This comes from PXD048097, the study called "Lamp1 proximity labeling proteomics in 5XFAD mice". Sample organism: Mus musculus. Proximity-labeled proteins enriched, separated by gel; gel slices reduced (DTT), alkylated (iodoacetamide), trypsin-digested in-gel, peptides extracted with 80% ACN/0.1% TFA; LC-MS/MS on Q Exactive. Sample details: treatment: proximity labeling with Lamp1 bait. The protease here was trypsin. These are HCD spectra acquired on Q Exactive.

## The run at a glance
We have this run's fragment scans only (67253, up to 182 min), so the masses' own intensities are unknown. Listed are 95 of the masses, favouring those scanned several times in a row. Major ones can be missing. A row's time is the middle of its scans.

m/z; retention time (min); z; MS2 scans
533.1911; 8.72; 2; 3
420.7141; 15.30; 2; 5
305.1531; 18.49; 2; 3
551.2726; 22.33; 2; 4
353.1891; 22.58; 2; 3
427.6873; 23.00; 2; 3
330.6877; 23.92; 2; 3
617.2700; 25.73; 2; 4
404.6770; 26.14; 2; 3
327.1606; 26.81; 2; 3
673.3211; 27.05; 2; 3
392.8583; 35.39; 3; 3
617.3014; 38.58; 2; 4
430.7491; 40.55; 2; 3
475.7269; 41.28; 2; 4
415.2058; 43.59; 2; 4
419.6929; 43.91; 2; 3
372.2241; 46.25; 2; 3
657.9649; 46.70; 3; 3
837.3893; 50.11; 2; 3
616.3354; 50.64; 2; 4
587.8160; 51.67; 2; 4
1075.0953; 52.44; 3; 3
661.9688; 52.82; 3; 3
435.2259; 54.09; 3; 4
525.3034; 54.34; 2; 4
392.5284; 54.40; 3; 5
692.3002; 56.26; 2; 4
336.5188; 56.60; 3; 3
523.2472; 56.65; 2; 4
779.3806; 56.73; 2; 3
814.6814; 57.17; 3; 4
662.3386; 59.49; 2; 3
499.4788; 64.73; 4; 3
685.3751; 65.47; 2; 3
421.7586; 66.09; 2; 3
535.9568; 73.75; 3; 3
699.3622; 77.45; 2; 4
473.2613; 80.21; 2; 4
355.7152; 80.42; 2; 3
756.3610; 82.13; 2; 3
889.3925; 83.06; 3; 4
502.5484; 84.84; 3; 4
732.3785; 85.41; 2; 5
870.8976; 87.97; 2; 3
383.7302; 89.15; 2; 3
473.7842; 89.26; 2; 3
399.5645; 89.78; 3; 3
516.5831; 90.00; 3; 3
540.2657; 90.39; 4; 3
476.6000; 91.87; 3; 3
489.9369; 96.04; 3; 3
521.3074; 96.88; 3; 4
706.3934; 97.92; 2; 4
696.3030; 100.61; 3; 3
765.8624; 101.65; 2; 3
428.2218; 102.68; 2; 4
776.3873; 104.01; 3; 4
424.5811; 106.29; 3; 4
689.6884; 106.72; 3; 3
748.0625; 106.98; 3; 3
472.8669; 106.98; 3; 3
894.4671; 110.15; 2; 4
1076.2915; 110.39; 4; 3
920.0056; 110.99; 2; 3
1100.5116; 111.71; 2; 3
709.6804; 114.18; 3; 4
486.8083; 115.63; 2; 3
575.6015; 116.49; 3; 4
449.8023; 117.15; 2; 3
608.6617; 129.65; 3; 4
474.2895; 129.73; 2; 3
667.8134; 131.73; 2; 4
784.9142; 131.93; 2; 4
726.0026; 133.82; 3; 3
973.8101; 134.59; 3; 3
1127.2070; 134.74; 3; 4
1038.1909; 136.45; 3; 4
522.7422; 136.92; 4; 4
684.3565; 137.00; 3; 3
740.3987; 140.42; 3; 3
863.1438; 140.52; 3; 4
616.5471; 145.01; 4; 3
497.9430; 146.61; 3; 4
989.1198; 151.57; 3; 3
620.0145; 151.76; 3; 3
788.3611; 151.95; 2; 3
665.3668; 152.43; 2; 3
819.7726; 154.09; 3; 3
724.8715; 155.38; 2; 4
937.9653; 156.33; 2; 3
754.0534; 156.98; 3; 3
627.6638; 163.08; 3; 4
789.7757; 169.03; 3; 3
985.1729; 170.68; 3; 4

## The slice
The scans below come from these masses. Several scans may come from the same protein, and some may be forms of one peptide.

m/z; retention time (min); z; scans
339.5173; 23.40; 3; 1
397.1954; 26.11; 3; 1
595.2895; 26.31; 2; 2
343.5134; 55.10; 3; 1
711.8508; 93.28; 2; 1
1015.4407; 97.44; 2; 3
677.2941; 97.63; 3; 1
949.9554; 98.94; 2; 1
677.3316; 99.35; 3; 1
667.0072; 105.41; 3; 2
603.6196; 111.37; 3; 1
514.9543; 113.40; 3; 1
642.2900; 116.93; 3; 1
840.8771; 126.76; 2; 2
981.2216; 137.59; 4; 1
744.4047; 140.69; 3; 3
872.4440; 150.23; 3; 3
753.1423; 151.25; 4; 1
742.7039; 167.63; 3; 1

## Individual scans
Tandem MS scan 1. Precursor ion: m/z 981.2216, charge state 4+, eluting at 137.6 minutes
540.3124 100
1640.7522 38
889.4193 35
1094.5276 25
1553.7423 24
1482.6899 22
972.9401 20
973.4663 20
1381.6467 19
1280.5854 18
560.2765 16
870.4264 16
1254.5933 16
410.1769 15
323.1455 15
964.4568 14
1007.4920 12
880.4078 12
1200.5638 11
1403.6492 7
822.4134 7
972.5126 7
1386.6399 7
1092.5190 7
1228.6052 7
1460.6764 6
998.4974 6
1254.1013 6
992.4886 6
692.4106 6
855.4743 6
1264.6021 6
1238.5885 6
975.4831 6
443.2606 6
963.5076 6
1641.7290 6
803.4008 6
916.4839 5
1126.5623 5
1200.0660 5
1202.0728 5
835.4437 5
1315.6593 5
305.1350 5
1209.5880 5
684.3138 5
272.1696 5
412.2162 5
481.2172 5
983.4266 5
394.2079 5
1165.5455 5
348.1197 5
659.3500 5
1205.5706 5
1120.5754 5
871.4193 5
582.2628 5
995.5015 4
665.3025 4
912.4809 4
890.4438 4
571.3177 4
Fragment assignments: internal PPAQ (394.2079), y4 (443.2606), y5 (540.3124), b7 (692.4106), b8 (855.4743), y8 (870.4264), b9 (912.4809), y9 (998.4974), b20++ (1092.5190), y10 (1126.5623), b22-H2O++ (1200.5638), b22++ (1209.5880), y29-H2O++ (1641.7290)
Best match: LHLGTVAYGLDSM(+15.99)DEVQ(+0.98)SHIFSIYTQQSQDPPAQK at M+1
Est. probability: 0.60
Also possible: LHLGTVAYGLDSM(+15.99)DEVQSHIFSIYTQQSQDPPAQK at M+2 - 0.25
Deamidation and a 13C precursor both add about 1 Da.
Source protein: Probable phospholipid-transporting ATPase IIA (Atp9a, O70228)

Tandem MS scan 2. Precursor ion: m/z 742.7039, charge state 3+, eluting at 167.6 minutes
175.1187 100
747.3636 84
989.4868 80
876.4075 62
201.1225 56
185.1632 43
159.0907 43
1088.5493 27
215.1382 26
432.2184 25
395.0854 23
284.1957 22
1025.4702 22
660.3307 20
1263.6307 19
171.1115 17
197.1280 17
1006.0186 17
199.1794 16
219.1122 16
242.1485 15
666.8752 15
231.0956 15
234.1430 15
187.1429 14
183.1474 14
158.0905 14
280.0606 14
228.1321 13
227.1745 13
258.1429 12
Fragment assignments: y1-NH3 (158.0905), y1 (175.1187), internal TV (201.1225), internal FA (219.1122), internal ALV (284.1957), y3 (432.2184), y5 (660.3307), y6 (747.3636), y7 (876.4075), y8 (989.4868), y17++ (1006.0186), b9 (1025.4702), y9 (1088.5493)
Best match: QSFTVEDFALVLESIDQER
Est. probability: 0.99
Source protein: Sacsin (Sacs, Q9JLC8)

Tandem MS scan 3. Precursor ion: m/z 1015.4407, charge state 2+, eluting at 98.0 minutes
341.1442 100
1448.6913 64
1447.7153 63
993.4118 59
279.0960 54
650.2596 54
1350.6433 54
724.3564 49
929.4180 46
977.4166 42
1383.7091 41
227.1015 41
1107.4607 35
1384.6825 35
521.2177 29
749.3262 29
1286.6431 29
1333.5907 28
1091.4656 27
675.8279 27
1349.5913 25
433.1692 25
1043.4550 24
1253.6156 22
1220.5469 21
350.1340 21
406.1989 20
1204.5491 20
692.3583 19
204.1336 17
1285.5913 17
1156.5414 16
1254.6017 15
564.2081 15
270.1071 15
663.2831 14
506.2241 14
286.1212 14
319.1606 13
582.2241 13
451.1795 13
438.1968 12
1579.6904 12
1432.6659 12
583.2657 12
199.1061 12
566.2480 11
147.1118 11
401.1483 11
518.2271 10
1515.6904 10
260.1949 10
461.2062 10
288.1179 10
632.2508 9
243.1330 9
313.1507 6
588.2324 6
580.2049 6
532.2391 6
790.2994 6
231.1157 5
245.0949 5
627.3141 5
Fragment assignments: y1 (147.1118), y2 (204.1336), internal DAT-H2O (270.1071), b2 (279.0960), internal DAT (288.1179), y3 (319.1606), b3 (350.1340), y4 (406.1989), b4-H2O (433.1692), b4 (451.1795), internal TMVE (461.2062), y5 (521.2177), b5-H2O (564.2081), b5 (582.2241), internal PM(+15.99)VED (588.2324), y6-H2O (632.2508), y6 (650.2596), b6-H2O (663.2831), y7 (749.3262), y9-CH4SO (929.4180), y9 (993.4118), y10-CH4SO (1043.4550), y10 (1107.4607), y11-CH4SO (1156.5414), y11 (1220.5469), y12-CH4SO (1285.5913), y12 (1349.5913), y14-CH4SO (1515.6904), y14 (1579.6904)
Best match: YDATMVEINPM(+15.99)VEDSDGK
Est. probability: 0.55
Also possible: YDATM(+15.99)VEINPMVEDSDGK - 0.40
Same sequence; the site is what is uncertain.
Source protein: Succinate--CoA ligase [ADP-forming] subunit beta, mitochondrial (Sucla2, Q9Z2I9)

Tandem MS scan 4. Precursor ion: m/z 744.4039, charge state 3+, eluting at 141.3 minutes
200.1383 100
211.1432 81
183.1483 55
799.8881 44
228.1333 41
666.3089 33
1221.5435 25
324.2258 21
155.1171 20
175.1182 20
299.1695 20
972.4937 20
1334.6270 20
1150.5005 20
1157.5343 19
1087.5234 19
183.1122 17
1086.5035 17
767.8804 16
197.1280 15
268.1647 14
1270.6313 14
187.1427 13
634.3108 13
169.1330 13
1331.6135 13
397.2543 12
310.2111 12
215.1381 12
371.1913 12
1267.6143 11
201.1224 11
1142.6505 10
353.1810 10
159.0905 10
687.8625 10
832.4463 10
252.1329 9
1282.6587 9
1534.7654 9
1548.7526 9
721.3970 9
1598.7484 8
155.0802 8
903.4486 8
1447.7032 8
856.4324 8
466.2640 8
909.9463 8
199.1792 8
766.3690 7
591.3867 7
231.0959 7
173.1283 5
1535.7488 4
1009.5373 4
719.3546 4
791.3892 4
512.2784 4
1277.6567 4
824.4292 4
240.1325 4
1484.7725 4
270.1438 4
Fragment assignments: y1 (175.1182), a2 (183.1483), b2 (211.1432), internal LPG (268.1647), b3 (310.2111), internal PIL (324.2258), internal PILPGL (591.3867), y11-CH4SO++ (634.3108), y11++ (666.3089), y6 (721.3970), y14++ (799.8881), y15-CH4SO++ (824.4292), y15++ (856.4324), y8 (972.4937), y9 (1087.5234), y11-CH4SO (1267.6143), y11 (1331.6135), y14-CH4SO (1534.7654)
Best match: IPVPILPGLPM(+15.99)N(+0.98)NHGNYIVR
Est. probability: 0.85
Source protein: Electron transfer flavoprotein-ubiquinone oxidoreductase, mitochondrial (Etfdh, Q921G7)

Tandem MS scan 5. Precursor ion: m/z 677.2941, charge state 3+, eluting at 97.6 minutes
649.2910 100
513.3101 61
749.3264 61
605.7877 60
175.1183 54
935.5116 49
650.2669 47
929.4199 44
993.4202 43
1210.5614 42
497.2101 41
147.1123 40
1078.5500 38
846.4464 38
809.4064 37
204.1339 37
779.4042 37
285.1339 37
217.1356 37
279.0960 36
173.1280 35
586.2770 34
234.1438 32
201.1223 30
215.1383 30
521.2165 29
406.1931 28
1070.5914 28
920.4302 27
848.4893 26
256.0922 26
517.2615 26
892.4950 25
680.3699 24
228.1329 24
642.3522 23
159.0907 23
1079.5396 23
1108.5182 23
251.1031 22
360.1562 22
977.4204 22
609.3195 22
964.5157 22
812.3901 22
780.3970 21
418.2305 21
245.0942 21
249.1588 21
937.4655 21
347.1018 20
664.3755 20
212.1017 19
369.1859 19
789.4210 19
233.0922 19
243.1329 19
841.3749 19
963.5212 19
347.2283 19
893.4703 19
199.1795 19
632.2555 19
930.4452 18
Fragment assignments: y1 (147.1123), y2 (204.1339), a2 (251.1031), b2 (279.0960), internal MVE (360.1562), y4 (406.1931), y9++ (497.2101), y5 (521.2165), y6-H2O (632.2555), y6 (650.2669), y7 (749.3264), y9-CH4SO (929.4199), y9 (993.4202)
Best match: YDATMVEINPM(+15.99)VEDSDGK
Est. probability: 0.80
Also possible: YDATM(+15.99)VEINPMVEDSDGK - 0.05
Same sequence; the site is what is uncertain.
Source protein: Succinate--CoA ligase [ADP-forming] subunit beta, mitochondrial (Sucla2, Q9Z2I9)

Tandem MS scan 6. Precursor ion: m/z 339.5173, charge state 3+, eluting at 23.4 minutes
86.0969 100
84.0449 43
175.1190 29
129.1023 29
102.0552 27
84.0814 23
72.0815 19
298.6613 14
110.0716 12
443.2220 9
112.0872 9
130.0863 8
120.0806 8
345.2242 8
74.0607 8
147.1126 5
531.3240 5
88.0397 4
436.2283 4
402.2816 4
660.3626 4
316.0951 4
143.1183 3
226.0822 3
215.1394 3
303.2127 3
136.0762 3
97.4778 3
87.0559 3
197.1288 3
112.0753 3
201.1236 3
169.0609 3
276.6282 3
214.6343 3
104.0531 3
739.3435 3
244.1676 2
Fragment assignments: imm. V (72.0815), y1++ (74.0607), imm. E-H2O (84.0449), imm. K-NH3 (84.0814), imm. L/I (86.0969), imm. N (87.0559), imm. E (102.0552), imm. R-NH3 (112.0872), y1-H2O (129.1023), y1-NH3 (130.0863), y1 (147.1126), a2 (215.1394), y2 (303.2127), y3 (402.2816), y7-H2O++ (443.2220), y4 (531.3240), y5 (660.3626)
Best match: IENEEVRK
Est. probability: 0.98
Source protein: SLIT-ROBO Rho GTPase-activating protein 3 (Srgap3, Q812A2)

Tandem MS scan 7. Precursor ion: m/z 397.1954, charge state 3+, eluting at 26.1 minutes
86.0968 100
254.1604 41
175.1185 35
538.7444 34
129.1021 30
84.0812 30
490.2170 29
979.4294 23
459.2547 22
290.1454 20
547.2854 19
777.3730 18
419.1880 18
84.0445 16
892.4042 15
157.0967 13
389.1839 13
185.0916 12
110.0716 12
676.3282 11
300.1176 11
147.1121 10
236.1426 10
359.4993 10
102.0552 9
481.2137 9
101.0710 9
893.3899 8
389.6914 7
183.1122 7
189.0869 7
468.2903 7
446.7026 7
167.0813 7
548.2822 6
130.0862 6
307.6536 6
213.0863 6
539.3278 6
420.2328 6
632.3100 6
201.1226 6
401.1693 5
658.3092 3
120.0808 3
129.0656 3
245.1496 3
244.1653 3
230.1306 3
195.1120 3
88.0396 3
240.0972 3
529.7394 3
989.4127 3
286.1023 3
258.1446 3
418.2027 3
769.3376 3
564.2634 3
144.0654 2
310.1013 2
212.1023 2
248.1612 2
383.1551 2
Fragment assignments: imm. E-H2O (84.0445), imm. K-NH3 (84.0812), imm. L/I (86.0968), imm. D (88.0396), imm. E (102.0552), internal PS-CO (157.0967), internal PS-H2O (167.0813), y1 (175.1185), internal PS (185.0916), internal EK (258.1446), y2 (290.1454), internal PSD (300.1176), y9+++ (359.4993), y3 (419.1880), y7++ (446.7026), y8-H2O++ (481.2137), y8++ (490.2170), y9-H2O++ (529.7394), y9++ (538.7444), y4 (547.2854), y5-H2O (658.3092), y5 (676.3282), y6 (777.3730), y7 (892.4042), y8 (979.4294)
Best match: LPSDTEKEDR
Est. probability: 0.99
Source protein: Reticulon-4 (Rtn4, Q99P72)

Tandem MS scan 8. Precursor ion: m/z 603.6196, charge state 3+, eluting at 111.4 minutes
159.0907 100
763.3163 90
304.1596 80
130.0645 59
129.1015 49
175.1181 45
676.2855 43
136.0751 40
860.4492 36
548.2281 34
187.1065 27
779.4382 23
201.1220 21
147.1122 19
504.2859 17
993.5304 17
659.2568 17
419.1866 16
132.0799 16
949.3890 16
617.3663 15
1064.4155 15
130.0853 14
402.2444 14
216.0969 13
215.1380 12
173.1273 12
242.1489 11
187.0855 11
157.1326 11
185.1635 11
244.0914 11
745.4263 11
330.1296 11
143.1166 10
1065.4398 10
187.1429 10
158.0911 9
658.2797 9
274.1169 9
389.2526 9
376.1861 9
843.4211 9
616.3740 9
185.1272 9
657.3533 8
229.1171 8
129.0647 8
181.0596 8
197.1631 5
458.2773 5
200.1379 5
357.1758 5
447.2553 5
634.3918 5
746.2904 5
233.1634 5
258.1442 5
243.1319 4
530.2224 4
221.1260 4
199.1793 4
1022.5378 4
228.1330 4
Fragment assignments: y1-NH3 (158.0911), imm. W (159.0907), y1 (175.1181), internal DL-CO (201.1220), internal SQ (216.0969), internal DL (229.1171), internal LQ (242.1489), internal QD (244.0914), internal WS (274.1169), y2 (304.1596), y5-NH3++ (330.1296), internal DLQ (357.1758), internal IFD (376.1861), b3 (389.2526), y3 (419.1866), y4-H2O (530.2224), y4 (548.2281), b5 (617.3663), y5-H2O (658.2797), y5-NH3 (659.2568), y5 (676.2855), b6 (745.4263), y6-NH3 (746.2904), y6 (763.3163), b7-NH3 (843.4211), b7 (860.4492), y7 (949.3890), y8 (1064.4155)
Best match: KIFDLQDWSQEDER
Est. probability: 0.99
Source protein: Succinate--CoA ligase [ADP-forming] subunit beta, mitochondrial (Sucla2, Q9Z2I9)

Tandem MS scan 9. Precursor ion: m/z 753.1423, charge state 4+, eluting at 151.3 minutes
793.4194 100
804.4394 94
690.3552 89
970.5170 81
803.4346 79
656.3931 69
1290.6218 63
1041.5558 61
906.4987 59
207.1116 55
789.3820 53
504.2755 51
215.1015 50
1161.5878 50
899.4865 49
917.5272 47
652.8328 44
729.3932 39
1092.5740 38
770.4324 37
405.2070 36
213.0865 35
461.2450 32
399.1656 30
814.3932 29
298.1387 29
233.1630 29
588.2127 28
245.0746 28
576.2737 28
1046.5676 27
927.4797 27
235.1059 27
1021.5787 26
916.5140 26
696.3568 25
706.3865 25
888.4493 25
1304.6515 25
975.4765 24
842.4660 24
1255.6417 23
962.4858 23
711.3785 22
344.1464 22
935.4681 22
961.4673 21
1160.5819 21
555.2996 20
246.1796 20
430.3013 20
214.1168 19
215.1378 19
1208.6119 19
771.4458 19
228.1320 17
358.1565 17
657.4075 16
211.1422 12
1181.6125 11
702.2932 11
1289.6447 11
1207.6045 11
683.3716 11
Fragment assignments: a2 (207.1116), internal GGV (214.1168), b2 (235.1059), y2 (246.1796), internal PEA (298.1387), internal IED (358.1565), y4 (430.3013), y6 (656.3931), b7-H2O (711.3785), b7 (729.3932), y7 (770.4324), b8 (842.4660), b9 (899.4865), y9 (970.5170), y10 (1041.5558), y12 (1255.6417)
Best match: SFQGPVLIGSAQGGVNIEDVAAENPEAIVK
Est. probability: 0.90
Source protein: Succinate--CoA ligase [ADP-forming] subunit beta, mitochondrial (Sucla2, Q9Z2I9)
Another precursor seems to contribute: DVEDEILWVTER (2+, m/z 752.37): b2 (215.1015), y3 (405.2070), y4 (504.2755), b5 (588.2127), y5 (690.3552), y6 (803.4346), y7 (916.5140), y9 (1160.5819)

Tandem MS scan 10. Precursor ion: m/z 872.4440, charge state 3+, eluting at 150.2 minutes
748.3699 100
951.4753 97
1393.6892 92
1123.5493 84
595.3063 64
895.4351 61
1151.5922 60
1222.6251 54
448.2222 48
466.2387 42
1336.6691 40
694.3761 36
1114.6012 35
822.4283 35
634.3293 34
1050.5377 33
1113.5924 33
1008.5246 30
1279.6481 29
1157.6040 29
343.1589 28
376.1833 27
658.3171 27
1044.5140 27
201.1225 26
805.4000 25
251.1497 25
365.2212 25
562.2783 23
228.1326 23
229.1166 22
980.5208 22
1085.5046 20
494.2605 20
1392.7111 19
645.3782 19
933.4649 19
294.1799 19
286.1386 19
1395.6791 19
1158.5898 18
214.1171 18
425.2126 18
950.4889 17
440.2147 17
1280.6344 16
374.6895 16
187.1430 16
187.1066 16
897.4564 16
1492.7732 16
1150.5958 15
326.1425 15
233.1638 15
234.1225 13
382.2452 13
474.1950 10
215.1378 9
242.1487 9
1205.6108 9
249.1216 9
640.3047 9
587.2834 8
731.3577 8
Fragment assignments: internal TV (201.1225), internal VGG (214.1171), internal QV (228.1326), internal LD (229.1166), b2 (251.1497), y2 (294.1799), y3 (365.2212), b8++ (374.6895), internal FLD (376.1833), b9++ (448.2222), b5 (466.2387), y4 (494.2605), b11++ (562.2783), y5 (595.3063), b7 (634.3293), internal PANFLD (658.3171), y6 (694.3761), b8 (748.3699), y7-NH3 (805.4000), y7 (822.4283), b9 (895.4351), y8-H2O (933.4649), y8 (951.4753), b10 (1008.5246), y9 (1050.5377), b11 (1123.5493), y10 (1151.5922), b12 (1222.6251), b13 (1279.6481), b14 (1336.6691), b15 (1393.6892), y15 (1492.7732)
Best match: LHGGTPANFLDVGGGATVQ(+0.98)QVTEAFK
Est. probability: 0.95
Source protein: Succinate--CoA ligase [ADP-forming] subunit beta, mitochondrial (Sucla2, Q9Z2I9)

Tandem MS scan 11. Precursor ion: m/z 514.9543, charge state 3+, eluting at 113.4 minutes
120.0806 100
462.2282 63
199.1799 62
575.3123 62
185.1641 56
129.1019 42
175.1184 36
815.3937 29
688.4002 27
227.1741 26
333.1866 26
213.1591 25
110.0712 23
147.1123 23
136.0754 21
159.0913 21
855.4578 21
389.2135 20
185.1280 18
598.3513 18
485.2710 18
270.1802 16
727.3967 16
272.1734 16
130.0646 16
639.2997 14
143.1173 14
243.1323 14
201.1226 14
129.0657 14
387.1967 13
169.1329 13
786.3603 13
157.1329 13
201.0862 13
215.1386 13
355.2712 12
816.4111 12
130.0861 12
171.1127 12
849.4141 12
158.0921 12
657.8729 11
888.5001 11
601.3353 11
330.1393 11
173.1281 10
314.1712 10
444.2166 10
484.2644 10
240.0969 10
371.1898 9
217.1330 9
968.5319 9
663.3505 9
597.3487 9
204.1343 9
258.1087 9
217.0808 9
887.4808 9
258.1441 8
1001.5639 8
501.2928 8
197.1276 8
Fragment assignments: y1-NH3 (158.0921), y1 (175.1184), y3 (333.1866), internal QEL (371.1898), y4-H2O (444.2166), y4 (462.2282), b4 (485.2710), y5 (575.3123), b5 (598.3513), y6 (688.4002), b6 (727.3967), b7 (855.4578), b8 (968.5319)
Best match: KVQELEQLIESAR
Est. probability: 0.99
Source protein: Small G protein signaling modulator 1 (Sgsm1, Q8BPQ7)

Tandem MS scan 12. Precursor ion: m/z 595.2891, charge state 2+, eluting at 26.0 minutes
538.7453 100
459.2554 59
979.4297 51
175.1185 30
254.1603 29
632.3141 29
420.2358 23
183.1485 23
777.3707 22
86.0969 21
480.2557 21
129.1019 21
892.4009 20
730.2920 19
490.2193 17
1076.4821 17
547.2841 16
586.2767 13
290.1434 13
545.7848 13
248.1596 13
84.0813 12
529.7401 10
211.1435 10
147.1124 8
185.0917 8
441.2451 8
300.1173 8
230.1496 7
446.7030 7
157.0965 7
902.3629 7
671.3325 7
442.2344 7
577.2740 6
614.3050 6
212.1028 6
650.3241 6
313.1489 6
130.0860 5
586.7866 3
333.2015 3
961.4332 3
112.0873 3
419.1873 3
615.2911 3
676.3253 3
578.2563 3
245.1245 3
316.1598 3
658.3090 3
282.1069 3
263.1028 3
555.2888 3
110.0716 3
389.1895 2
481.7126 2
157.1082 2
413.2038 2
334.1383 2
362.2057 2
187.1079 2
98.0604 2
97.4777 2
Same neutral mass as scan 7, at another charge and at about the same time. Recurring here: that scan's y4, y5, y6, y7, y7++, y8, y8++ and y9++.
Fragment assignments: imm. K-NH3 (84.0813), imm. L/I (86.0969), imm. R-NH3 (112.0873), internal PS-CO (157.0965), y1-H2O (157.1082), y1 (175.1185), a2 (183.1485), internal PS (185.0917), b2 (211.1435), internal PSD-H2O (282.1069), y2 (290.1434), internal PSD (300.1173), y6++ (389.1895), b4 (413.2038), y3 (419.1873), y7++ (446.7030), y8++ (490.2193), y9-H2O++ (529.7401), y9++ (538.7453), y4 (547.2841), precursor-H2O++ (586.2767), y5-H2O (658.3090), y5 (676.3253), y6 (777.3707), y7 (892.4009), y8 (979.4297), y9 (1076.4821)
Best match: LPSDTEKEDR
Est. probability: 0.99
Source protein: Reticulon-4 (Rtn4, Q99P72)

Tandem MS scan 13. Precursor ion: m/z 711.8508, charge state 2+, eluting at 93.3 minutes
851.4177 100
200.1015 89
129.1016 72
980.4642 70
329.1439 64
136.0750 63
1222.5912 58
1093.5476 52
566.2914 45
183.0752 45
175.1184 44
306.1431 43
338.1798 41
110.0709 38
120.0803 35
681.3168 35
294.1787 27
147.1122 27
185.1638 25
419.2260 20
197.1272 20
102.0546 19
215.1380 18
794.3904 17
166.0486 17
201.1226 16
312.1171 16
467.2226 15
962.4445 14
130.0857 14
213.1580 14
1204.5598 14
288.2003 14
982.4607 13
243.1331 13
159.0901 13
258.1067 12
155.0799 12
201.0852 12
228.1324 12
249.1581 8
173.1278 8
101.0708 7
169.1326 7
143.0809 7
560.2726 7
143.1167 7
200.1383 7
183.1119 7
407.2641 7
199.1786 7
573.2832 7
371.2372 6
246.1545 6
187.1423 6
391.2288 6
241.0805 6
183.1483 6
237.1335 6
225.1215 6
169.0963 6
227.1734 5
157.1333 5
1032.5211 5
Fragment assignments: imm. Q (101.0708), imm. E (102.0546), imm. Y (136.0750), y1 (175.1184), b2-NH3 (183.0752), b2 (200.1015), internal EL-CO (215.1380), internal EL-H2O (225.1215), internal EL (243.1331), internal QE (258.1067), b3-NH3 (312.1171), b3 (329.1439), y2 (338.1798), y3 (467.2226), y4 (566.2914), y5 (681.3168), y7 (851.4177), y8-H2O (962.4445), y8 (980.4642), y9 (1093.5476), y10 (1222.5912)
Best match: AQELEGLDVEYR at M+1
Est. probability: 0.90
Also possible: LSLEEETM(+15.99)WLR - 0.05
Different peptides fit this precursor.
Source protein: CAP-Gly domain-containing linker protein 2 (Clip2, Q9Z0H8)

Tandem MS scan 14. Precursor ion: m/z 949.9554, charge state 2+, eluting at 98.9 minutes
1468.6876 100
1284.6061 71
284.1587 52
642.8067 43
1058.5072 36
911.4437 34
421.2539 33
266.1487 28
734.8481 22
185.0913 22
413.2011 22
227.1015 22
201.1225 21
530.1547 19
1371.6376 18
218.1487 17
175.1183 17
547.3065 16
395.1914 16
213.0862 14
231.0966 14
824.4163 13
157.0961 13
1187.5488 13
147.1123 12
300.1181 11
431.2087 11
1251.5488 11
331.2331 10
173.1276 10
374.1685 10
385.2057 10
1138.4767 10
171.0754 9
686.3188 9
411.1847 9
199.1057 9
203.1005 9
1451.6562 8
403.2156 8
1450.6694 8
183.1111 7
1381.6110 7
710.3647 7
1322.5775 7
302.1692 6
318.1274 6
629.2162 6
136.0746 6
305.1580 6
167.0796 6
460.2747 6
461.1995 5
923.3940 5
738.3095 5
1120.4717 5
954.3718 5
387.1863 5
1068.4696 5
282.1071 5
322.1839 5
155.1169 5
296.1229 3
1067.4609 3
Fragment assignments: imm. Y (136.0746), y1 (147.1123), internal PS-CO (157.0961), internal PS-H2O (167.0796), a2 (173.1276), b2-H2O (183.1111), internal PS (185.0913), internal EP-CO (199.1057), b2 (201.1225), internal TE-CO (203.1005), internal TE-H2O (213.0862), y2 (218.1487), internal EP (227.1015), internal TE (231.0966), b3-H2O (284.1587), internal STE-H2O (300.1181), b3 (302.1692), internal STE (318.1274), y3 (331.2331), internal PEF (374.1685), a4 (403.2156), internal EPSP (411.1847), b4-H2O (413.2011), b4 (431.2087), y4 (460.2747), internal SPEF (461.1995), y5 (547.3065), y11++ (642.8067), y12++ (686.3188), y6 (710.3647), y13++ (734.8481), internal PEFSNY (738.3095), y7 (824.4163), y8 (911.4437), y9 (1058.5072), y10 (1187.5488), y11 (1284.6061), y12 (1371.6376), y13-H2O (1450.6694), y13-NH3 (1451.6562), y13 (1468.6876)
Best match: LSTEPSPEFSNYSEIAK
Est. probability: 0.99
Source protein: Reticulon-4 (Rtn4, Q99P72)

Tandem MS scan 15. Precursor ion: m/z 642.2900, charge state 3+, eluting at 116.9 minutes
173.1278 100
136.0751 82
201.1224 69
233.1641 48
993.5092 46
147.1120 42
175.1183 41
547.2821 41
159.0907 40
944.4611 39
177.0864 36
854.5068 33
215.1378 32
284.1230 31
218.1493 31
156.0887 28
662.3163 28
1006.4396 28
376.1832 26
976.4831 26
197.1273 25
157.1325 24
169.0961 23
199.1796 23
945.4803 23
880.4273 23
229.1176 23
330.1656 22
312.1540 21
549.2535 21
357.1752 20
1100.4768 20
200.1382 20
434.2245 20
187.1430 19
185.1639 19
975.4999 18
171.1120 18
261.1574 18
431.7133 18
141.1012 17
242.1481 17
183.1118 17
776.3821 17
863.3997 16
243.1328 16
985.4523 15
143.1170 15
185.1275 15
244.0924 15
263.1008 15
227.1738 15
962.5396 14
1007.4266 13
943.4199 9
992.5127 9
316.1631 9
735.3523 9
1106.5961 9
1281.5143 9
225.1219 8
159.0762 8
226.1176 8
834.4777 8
Fragment assignments: y1 (147.1120), imm. W (159.0907), a2 (233.1641), b2 (261.1574), b3 (376.1832), y4 (547.2821), y5 (662.3163), b8 (1006.4396)
Best match: IFDLQ(+0.98)DWSQEDERDK
Est. probability: 0.35
Also possible: IFDLQDWSQ(+0.98)EDERDK - 0.20; IFDLQDWSQEDERDK at M+1 - 0.05
Source protein: Succinate--CoA ligase [ADP-forming] subunit beta, mitochondrial (Sucla2, Q9Z2I9), if the peptide is right

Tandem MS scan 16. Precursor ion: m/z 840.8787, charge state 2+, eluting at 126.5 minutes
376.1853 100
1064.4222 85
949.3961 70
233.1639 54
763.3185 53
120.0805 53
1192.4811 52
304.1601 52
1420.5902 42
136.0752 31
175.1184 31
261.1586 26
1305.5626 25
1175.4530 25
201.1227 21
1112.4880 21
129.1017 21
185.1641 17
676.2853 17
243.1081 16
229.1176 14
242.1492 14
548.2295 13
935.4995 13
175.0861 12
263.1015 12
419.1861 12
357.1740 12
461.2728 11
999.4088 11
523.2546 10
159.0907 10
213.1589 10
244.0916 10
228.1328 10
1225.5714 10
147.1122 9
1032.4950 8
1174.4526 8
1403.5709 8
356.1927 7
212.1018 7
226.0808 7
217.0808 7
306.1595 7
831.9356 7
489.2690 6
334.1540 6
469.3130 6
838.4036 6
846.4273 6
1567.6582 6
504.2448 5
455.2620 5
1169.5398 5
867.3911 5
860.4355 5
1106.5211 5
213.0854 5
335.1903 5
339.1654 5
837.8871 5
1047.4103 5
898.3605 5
Compared with scan 8, the neutral mass is about 128.09 Da lighter. The peaks in common include scan 8's y1, y2, y3, y4, y5, y6, y7 and y8. Shifted by that mass: scan 8's b3 to 261.1586 (b2 here), b5 to 489.2690 (b4 here).
Fragment assignments: imm. F (120.0805), imm. W (159.0907), y1 (175.1184), internal DL-CO (201.1227), internal DL (229.1176), a2 (233.1639), internal LQ (242.1492), internal QD (244.0916), b2 (261.1586), internal FD (263.1015), y2 (304.1601), internal DLQ (357.1740), b3 (376.1853), y3 (419.1861), a4 (461.2728), b4 (489.2690), internal FDLQ (504.2448), y4 (548.2295), y5 (676.2853), y6 (763.3185), y7 (949.3961), y8 (1064.4222), y9-NH3 (1175.4530), y9 (1192.4811), y10 (1305.5626), y11-NH3 (1403.5709), y11 (1420.5902), y12 (1567.6582)
Best match: IFDLQDWSQEDER
Est. probability: 0.99
Source protein: Succinate--CoA ligase [ADP-forming] subunit beta, mitochondrial (Sucla2, Q9Z2I9)

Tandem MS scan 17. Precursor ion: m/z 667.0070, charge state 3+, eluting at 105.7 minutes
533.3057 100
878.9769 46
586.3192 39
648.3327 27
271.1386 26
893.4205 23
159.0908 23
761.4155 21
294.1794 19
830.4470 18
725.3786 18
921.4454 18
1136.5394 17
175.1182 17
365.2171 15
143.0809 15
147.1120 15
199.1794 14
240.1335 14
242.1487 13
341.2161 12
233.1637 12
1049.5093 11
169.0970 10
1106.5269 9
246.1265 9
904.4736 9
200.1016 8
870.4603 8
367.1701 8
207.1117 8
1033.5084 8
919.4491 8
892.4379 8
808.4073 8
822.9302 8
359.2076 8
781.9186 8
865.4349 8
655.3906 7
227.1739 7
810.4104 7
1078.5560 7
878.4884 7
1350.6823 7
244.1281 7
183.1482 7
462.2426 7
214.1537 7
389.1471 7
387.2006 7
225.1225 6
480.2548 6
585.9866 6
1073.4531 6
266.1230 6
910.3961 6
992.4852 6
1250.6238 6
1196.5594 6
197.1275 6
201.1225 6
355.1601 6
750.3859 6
Fragment assignments: b2 (143.0809), y1 (147.1120), internal PAA (240.1335), internal IGA (242.1487), internal GAH (266.1230), b3 (271.1386), y2 (294.1794), internal DPAA (355.1601), y3 (365.2171), internal GAHT (367.1701), internal PAAF (387.2006), internal C(+57.02)LD (389.1471), y5 (533.3057), y6 (648.3327), b8 (750.3859), y7 (761.4155), y8 (921.4454), y9 (992.4852), y10 (1049.5093), b12 (1078.5560), y11 (1136.5394)
Best match: AAQIGAHTLSGAC(+57.02)LDPAAFK
Est. probability: 0.99
Source protein: Electron transfer flavoprotein-ubiquinone oxidoreductase, mitochondrial (Etfdh, Q921G7)

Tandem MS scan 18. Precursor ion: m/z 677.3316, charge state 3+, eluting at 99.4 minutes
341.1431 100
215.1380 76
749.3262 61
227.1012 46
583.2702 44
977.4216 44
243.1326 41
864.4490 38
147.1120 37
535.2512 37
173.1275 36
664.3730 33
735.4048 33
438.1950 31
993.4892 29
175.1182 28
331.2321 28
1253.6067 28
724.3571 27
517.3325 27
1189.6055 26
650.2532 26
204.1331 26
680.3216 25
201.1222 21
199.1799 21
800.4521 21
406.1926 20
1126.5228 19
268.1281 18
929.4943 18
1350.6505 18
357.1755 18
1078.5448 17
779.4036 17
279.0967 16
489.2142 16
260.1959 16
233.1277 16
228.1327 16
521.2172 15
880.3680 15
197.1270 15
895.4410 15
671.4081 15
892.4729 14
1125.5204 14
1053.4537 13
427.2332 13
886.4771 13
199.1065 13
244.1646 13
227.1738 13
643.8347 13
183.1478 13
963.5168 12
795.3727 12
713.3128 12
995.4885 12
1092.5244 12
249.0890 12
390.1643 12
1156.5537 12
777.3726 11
Fragment assignments: y1 (147.1120), a2 (215.1380), b2 (243.1326), y2 (260.1959), y3 (331.2321), internal PEN (341.1431), internal PYE (390.1643), internal PENP (438.1950), y5 (517.3325), internal PENPP (535.2512), b5 (583.2702), y6 (664.3730), y7-CH4SO (671.4081), b6 (680.3216), internal PPPYEE (713.3128), y13++ (724.3571), y7 (735.4048), b7 (777.3726), y8-CH4SO (800.4521), y8 (864.4490), y9-CH4SO (929.4943), y9 (993.4892), y10 (1156.5537), y11-CH4SO (1189.6055), y11 (1253.6067), y12 (1350.6505)
Best match: LEPENPPPYEEAM(+15.99)SVALK
Est. probability: 0.99
Source protein: Reticulon-4 (Rtn4, Q99P72)
Another precursor seems to contribute: YDATM(+15.99)VEINPMVEDSDGK (3+, m/z 677.30): y2 (204.1331), b2 (279.0967), y4 (406.1926), y5 (521.2172), y7 (749.3262), y8 (880.3680), y9 (977.4216), b9 (1053.4537)

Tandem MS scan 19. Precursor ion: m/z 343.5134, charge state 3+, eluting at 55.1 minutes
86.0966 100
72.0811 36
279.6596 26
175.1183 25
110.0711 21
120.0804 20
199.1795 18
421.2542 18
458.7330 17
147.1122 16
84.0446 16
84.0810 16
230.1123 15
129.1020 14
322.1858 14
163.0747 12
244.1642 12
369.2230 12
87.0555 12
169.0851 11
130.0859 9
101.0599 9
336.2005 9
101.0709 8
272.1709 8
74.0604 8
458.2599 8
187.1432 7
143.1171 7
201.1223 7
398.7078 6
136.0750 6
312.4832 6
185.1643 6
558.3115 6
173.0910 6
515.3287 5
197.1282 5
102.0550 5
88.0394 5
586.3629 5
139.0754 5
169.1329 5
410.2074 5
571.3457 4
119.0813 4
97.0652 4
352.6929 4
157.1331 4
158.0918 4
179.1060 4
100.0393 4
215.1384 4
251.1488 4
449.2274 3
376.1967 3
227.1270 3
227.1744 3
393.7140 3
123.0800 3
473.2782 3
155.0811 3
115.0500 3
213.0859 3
Fragment assignments: imm. V (72.0811), imm. Q-NH3 (84.0446), imm. L/I (86.0966), a1 (87.0555), imm. D (88.0394), imm. Q (101.0709), imm. H (110.0711), imm. F (120.0804), y1-NH3 (158.0918), y1 (175.1183), internal IH (251.1488), y4++ (279.6596), y2 (322.1858), y5++ (336.2005), y6++ (393.7140), y3 (421.2542), y7-NH3++ (449.2274), y4 (558.3115)
Best match: NQDIHVFR
Est. probability: 0.99
Source protein: Probable phospholipid-transporting ATPase IIA (Atp9a, O70228)

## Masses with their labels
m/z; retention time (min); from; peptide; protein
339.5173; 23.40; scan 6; IENEEVRK; Srgap3
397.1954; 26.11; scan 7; LPSDTEKEDR; Rtn4
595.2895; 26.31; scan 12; LPSDTEKEDR; Rtn4
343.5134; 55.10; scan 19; NQDIHVFR; Atp9a
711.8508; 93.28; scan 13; AQELEGLDVEYR at M+1; Clip2
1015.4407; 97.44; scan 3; YDATMVEINPM(+15.99)VEDSDGK (site uncertain); Sucla2
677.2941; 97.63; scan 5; YDATMVEINPM(+15.99)VEDSDGK (site uncertain); Sucla2
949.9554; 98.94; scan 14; LSTEPSPEFSNYSEIAK; Rtn4
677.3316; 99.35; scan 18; LEPENPPPYEEAM(+15.99)SVALK; Rtn4
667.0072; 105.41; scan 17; AAQIGAHTLSGAC(+57.02)LDPAAFK; Etfdh
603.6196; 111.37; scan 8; KIFDLQDWSQEDER; Sucla2
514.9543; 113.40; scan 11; KVQELEQLIESAR; Sgsm1
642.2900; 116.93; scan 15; IFDLQ(+0.98)DWSQEDERDK (only a guess); Sucla2, if the peptide is right
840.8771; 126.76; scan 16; IFDLQDWSQEDER; Sucla2
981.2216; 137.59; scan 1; LHLGTVAYGLDSM(+15.99)DEVQ(+0.98)SHIFSIYTQQSQDPPAQK at M+1 (uncertain); Atp9a
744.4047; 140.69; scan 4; IPVPILPGLPM(+15.99)N(+0.98)NHGNYIVR; Etfdh
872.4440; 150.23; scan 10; LHGGTPANFLDVGGGATVQ(+0.98)QVTEAFK; Sucla2
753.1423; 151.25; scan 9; SFQGPVLIGSAQGGVNIEDVAAENPEAIVK; Sucla2
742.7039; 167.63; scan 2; QSFTVEDFALVLESIDQER; Sacs

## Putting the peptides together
- Scans 1 and 19: 2 peptides of Probable phospholipid-transporting ATPase IIA (Atp9a, O70228). These scans cover residues 406-440 and 697-704 of its 1047 residues.
- Scans 3, 5, 8, 9, 10 and 16: 5 peptides of Succinate--CoA ligase [ADP-forming] subunit beta, mitochondrial (Sucla2, Q9Z2I9). These scans cover residues 176-205, 250-267, 287-300 and 337-362 of its 463 residues. Scan 15 may belong here too.
- Scans 4 and 17: 2 peptides of Electron transfer flavoprotein-ubiquinone oxidoreductase, mitochondrial (Etfdh, Q921G7). These scans cover residues 105-124 and 155-174 of its 616 residues.
- Scans 7, 12, 14 and 18: 3 peptides of Reticulon-4 (Rtn4, Q99P72). These scans cover residues 630-647, 685-701 and 951-960 of its 1162 residues.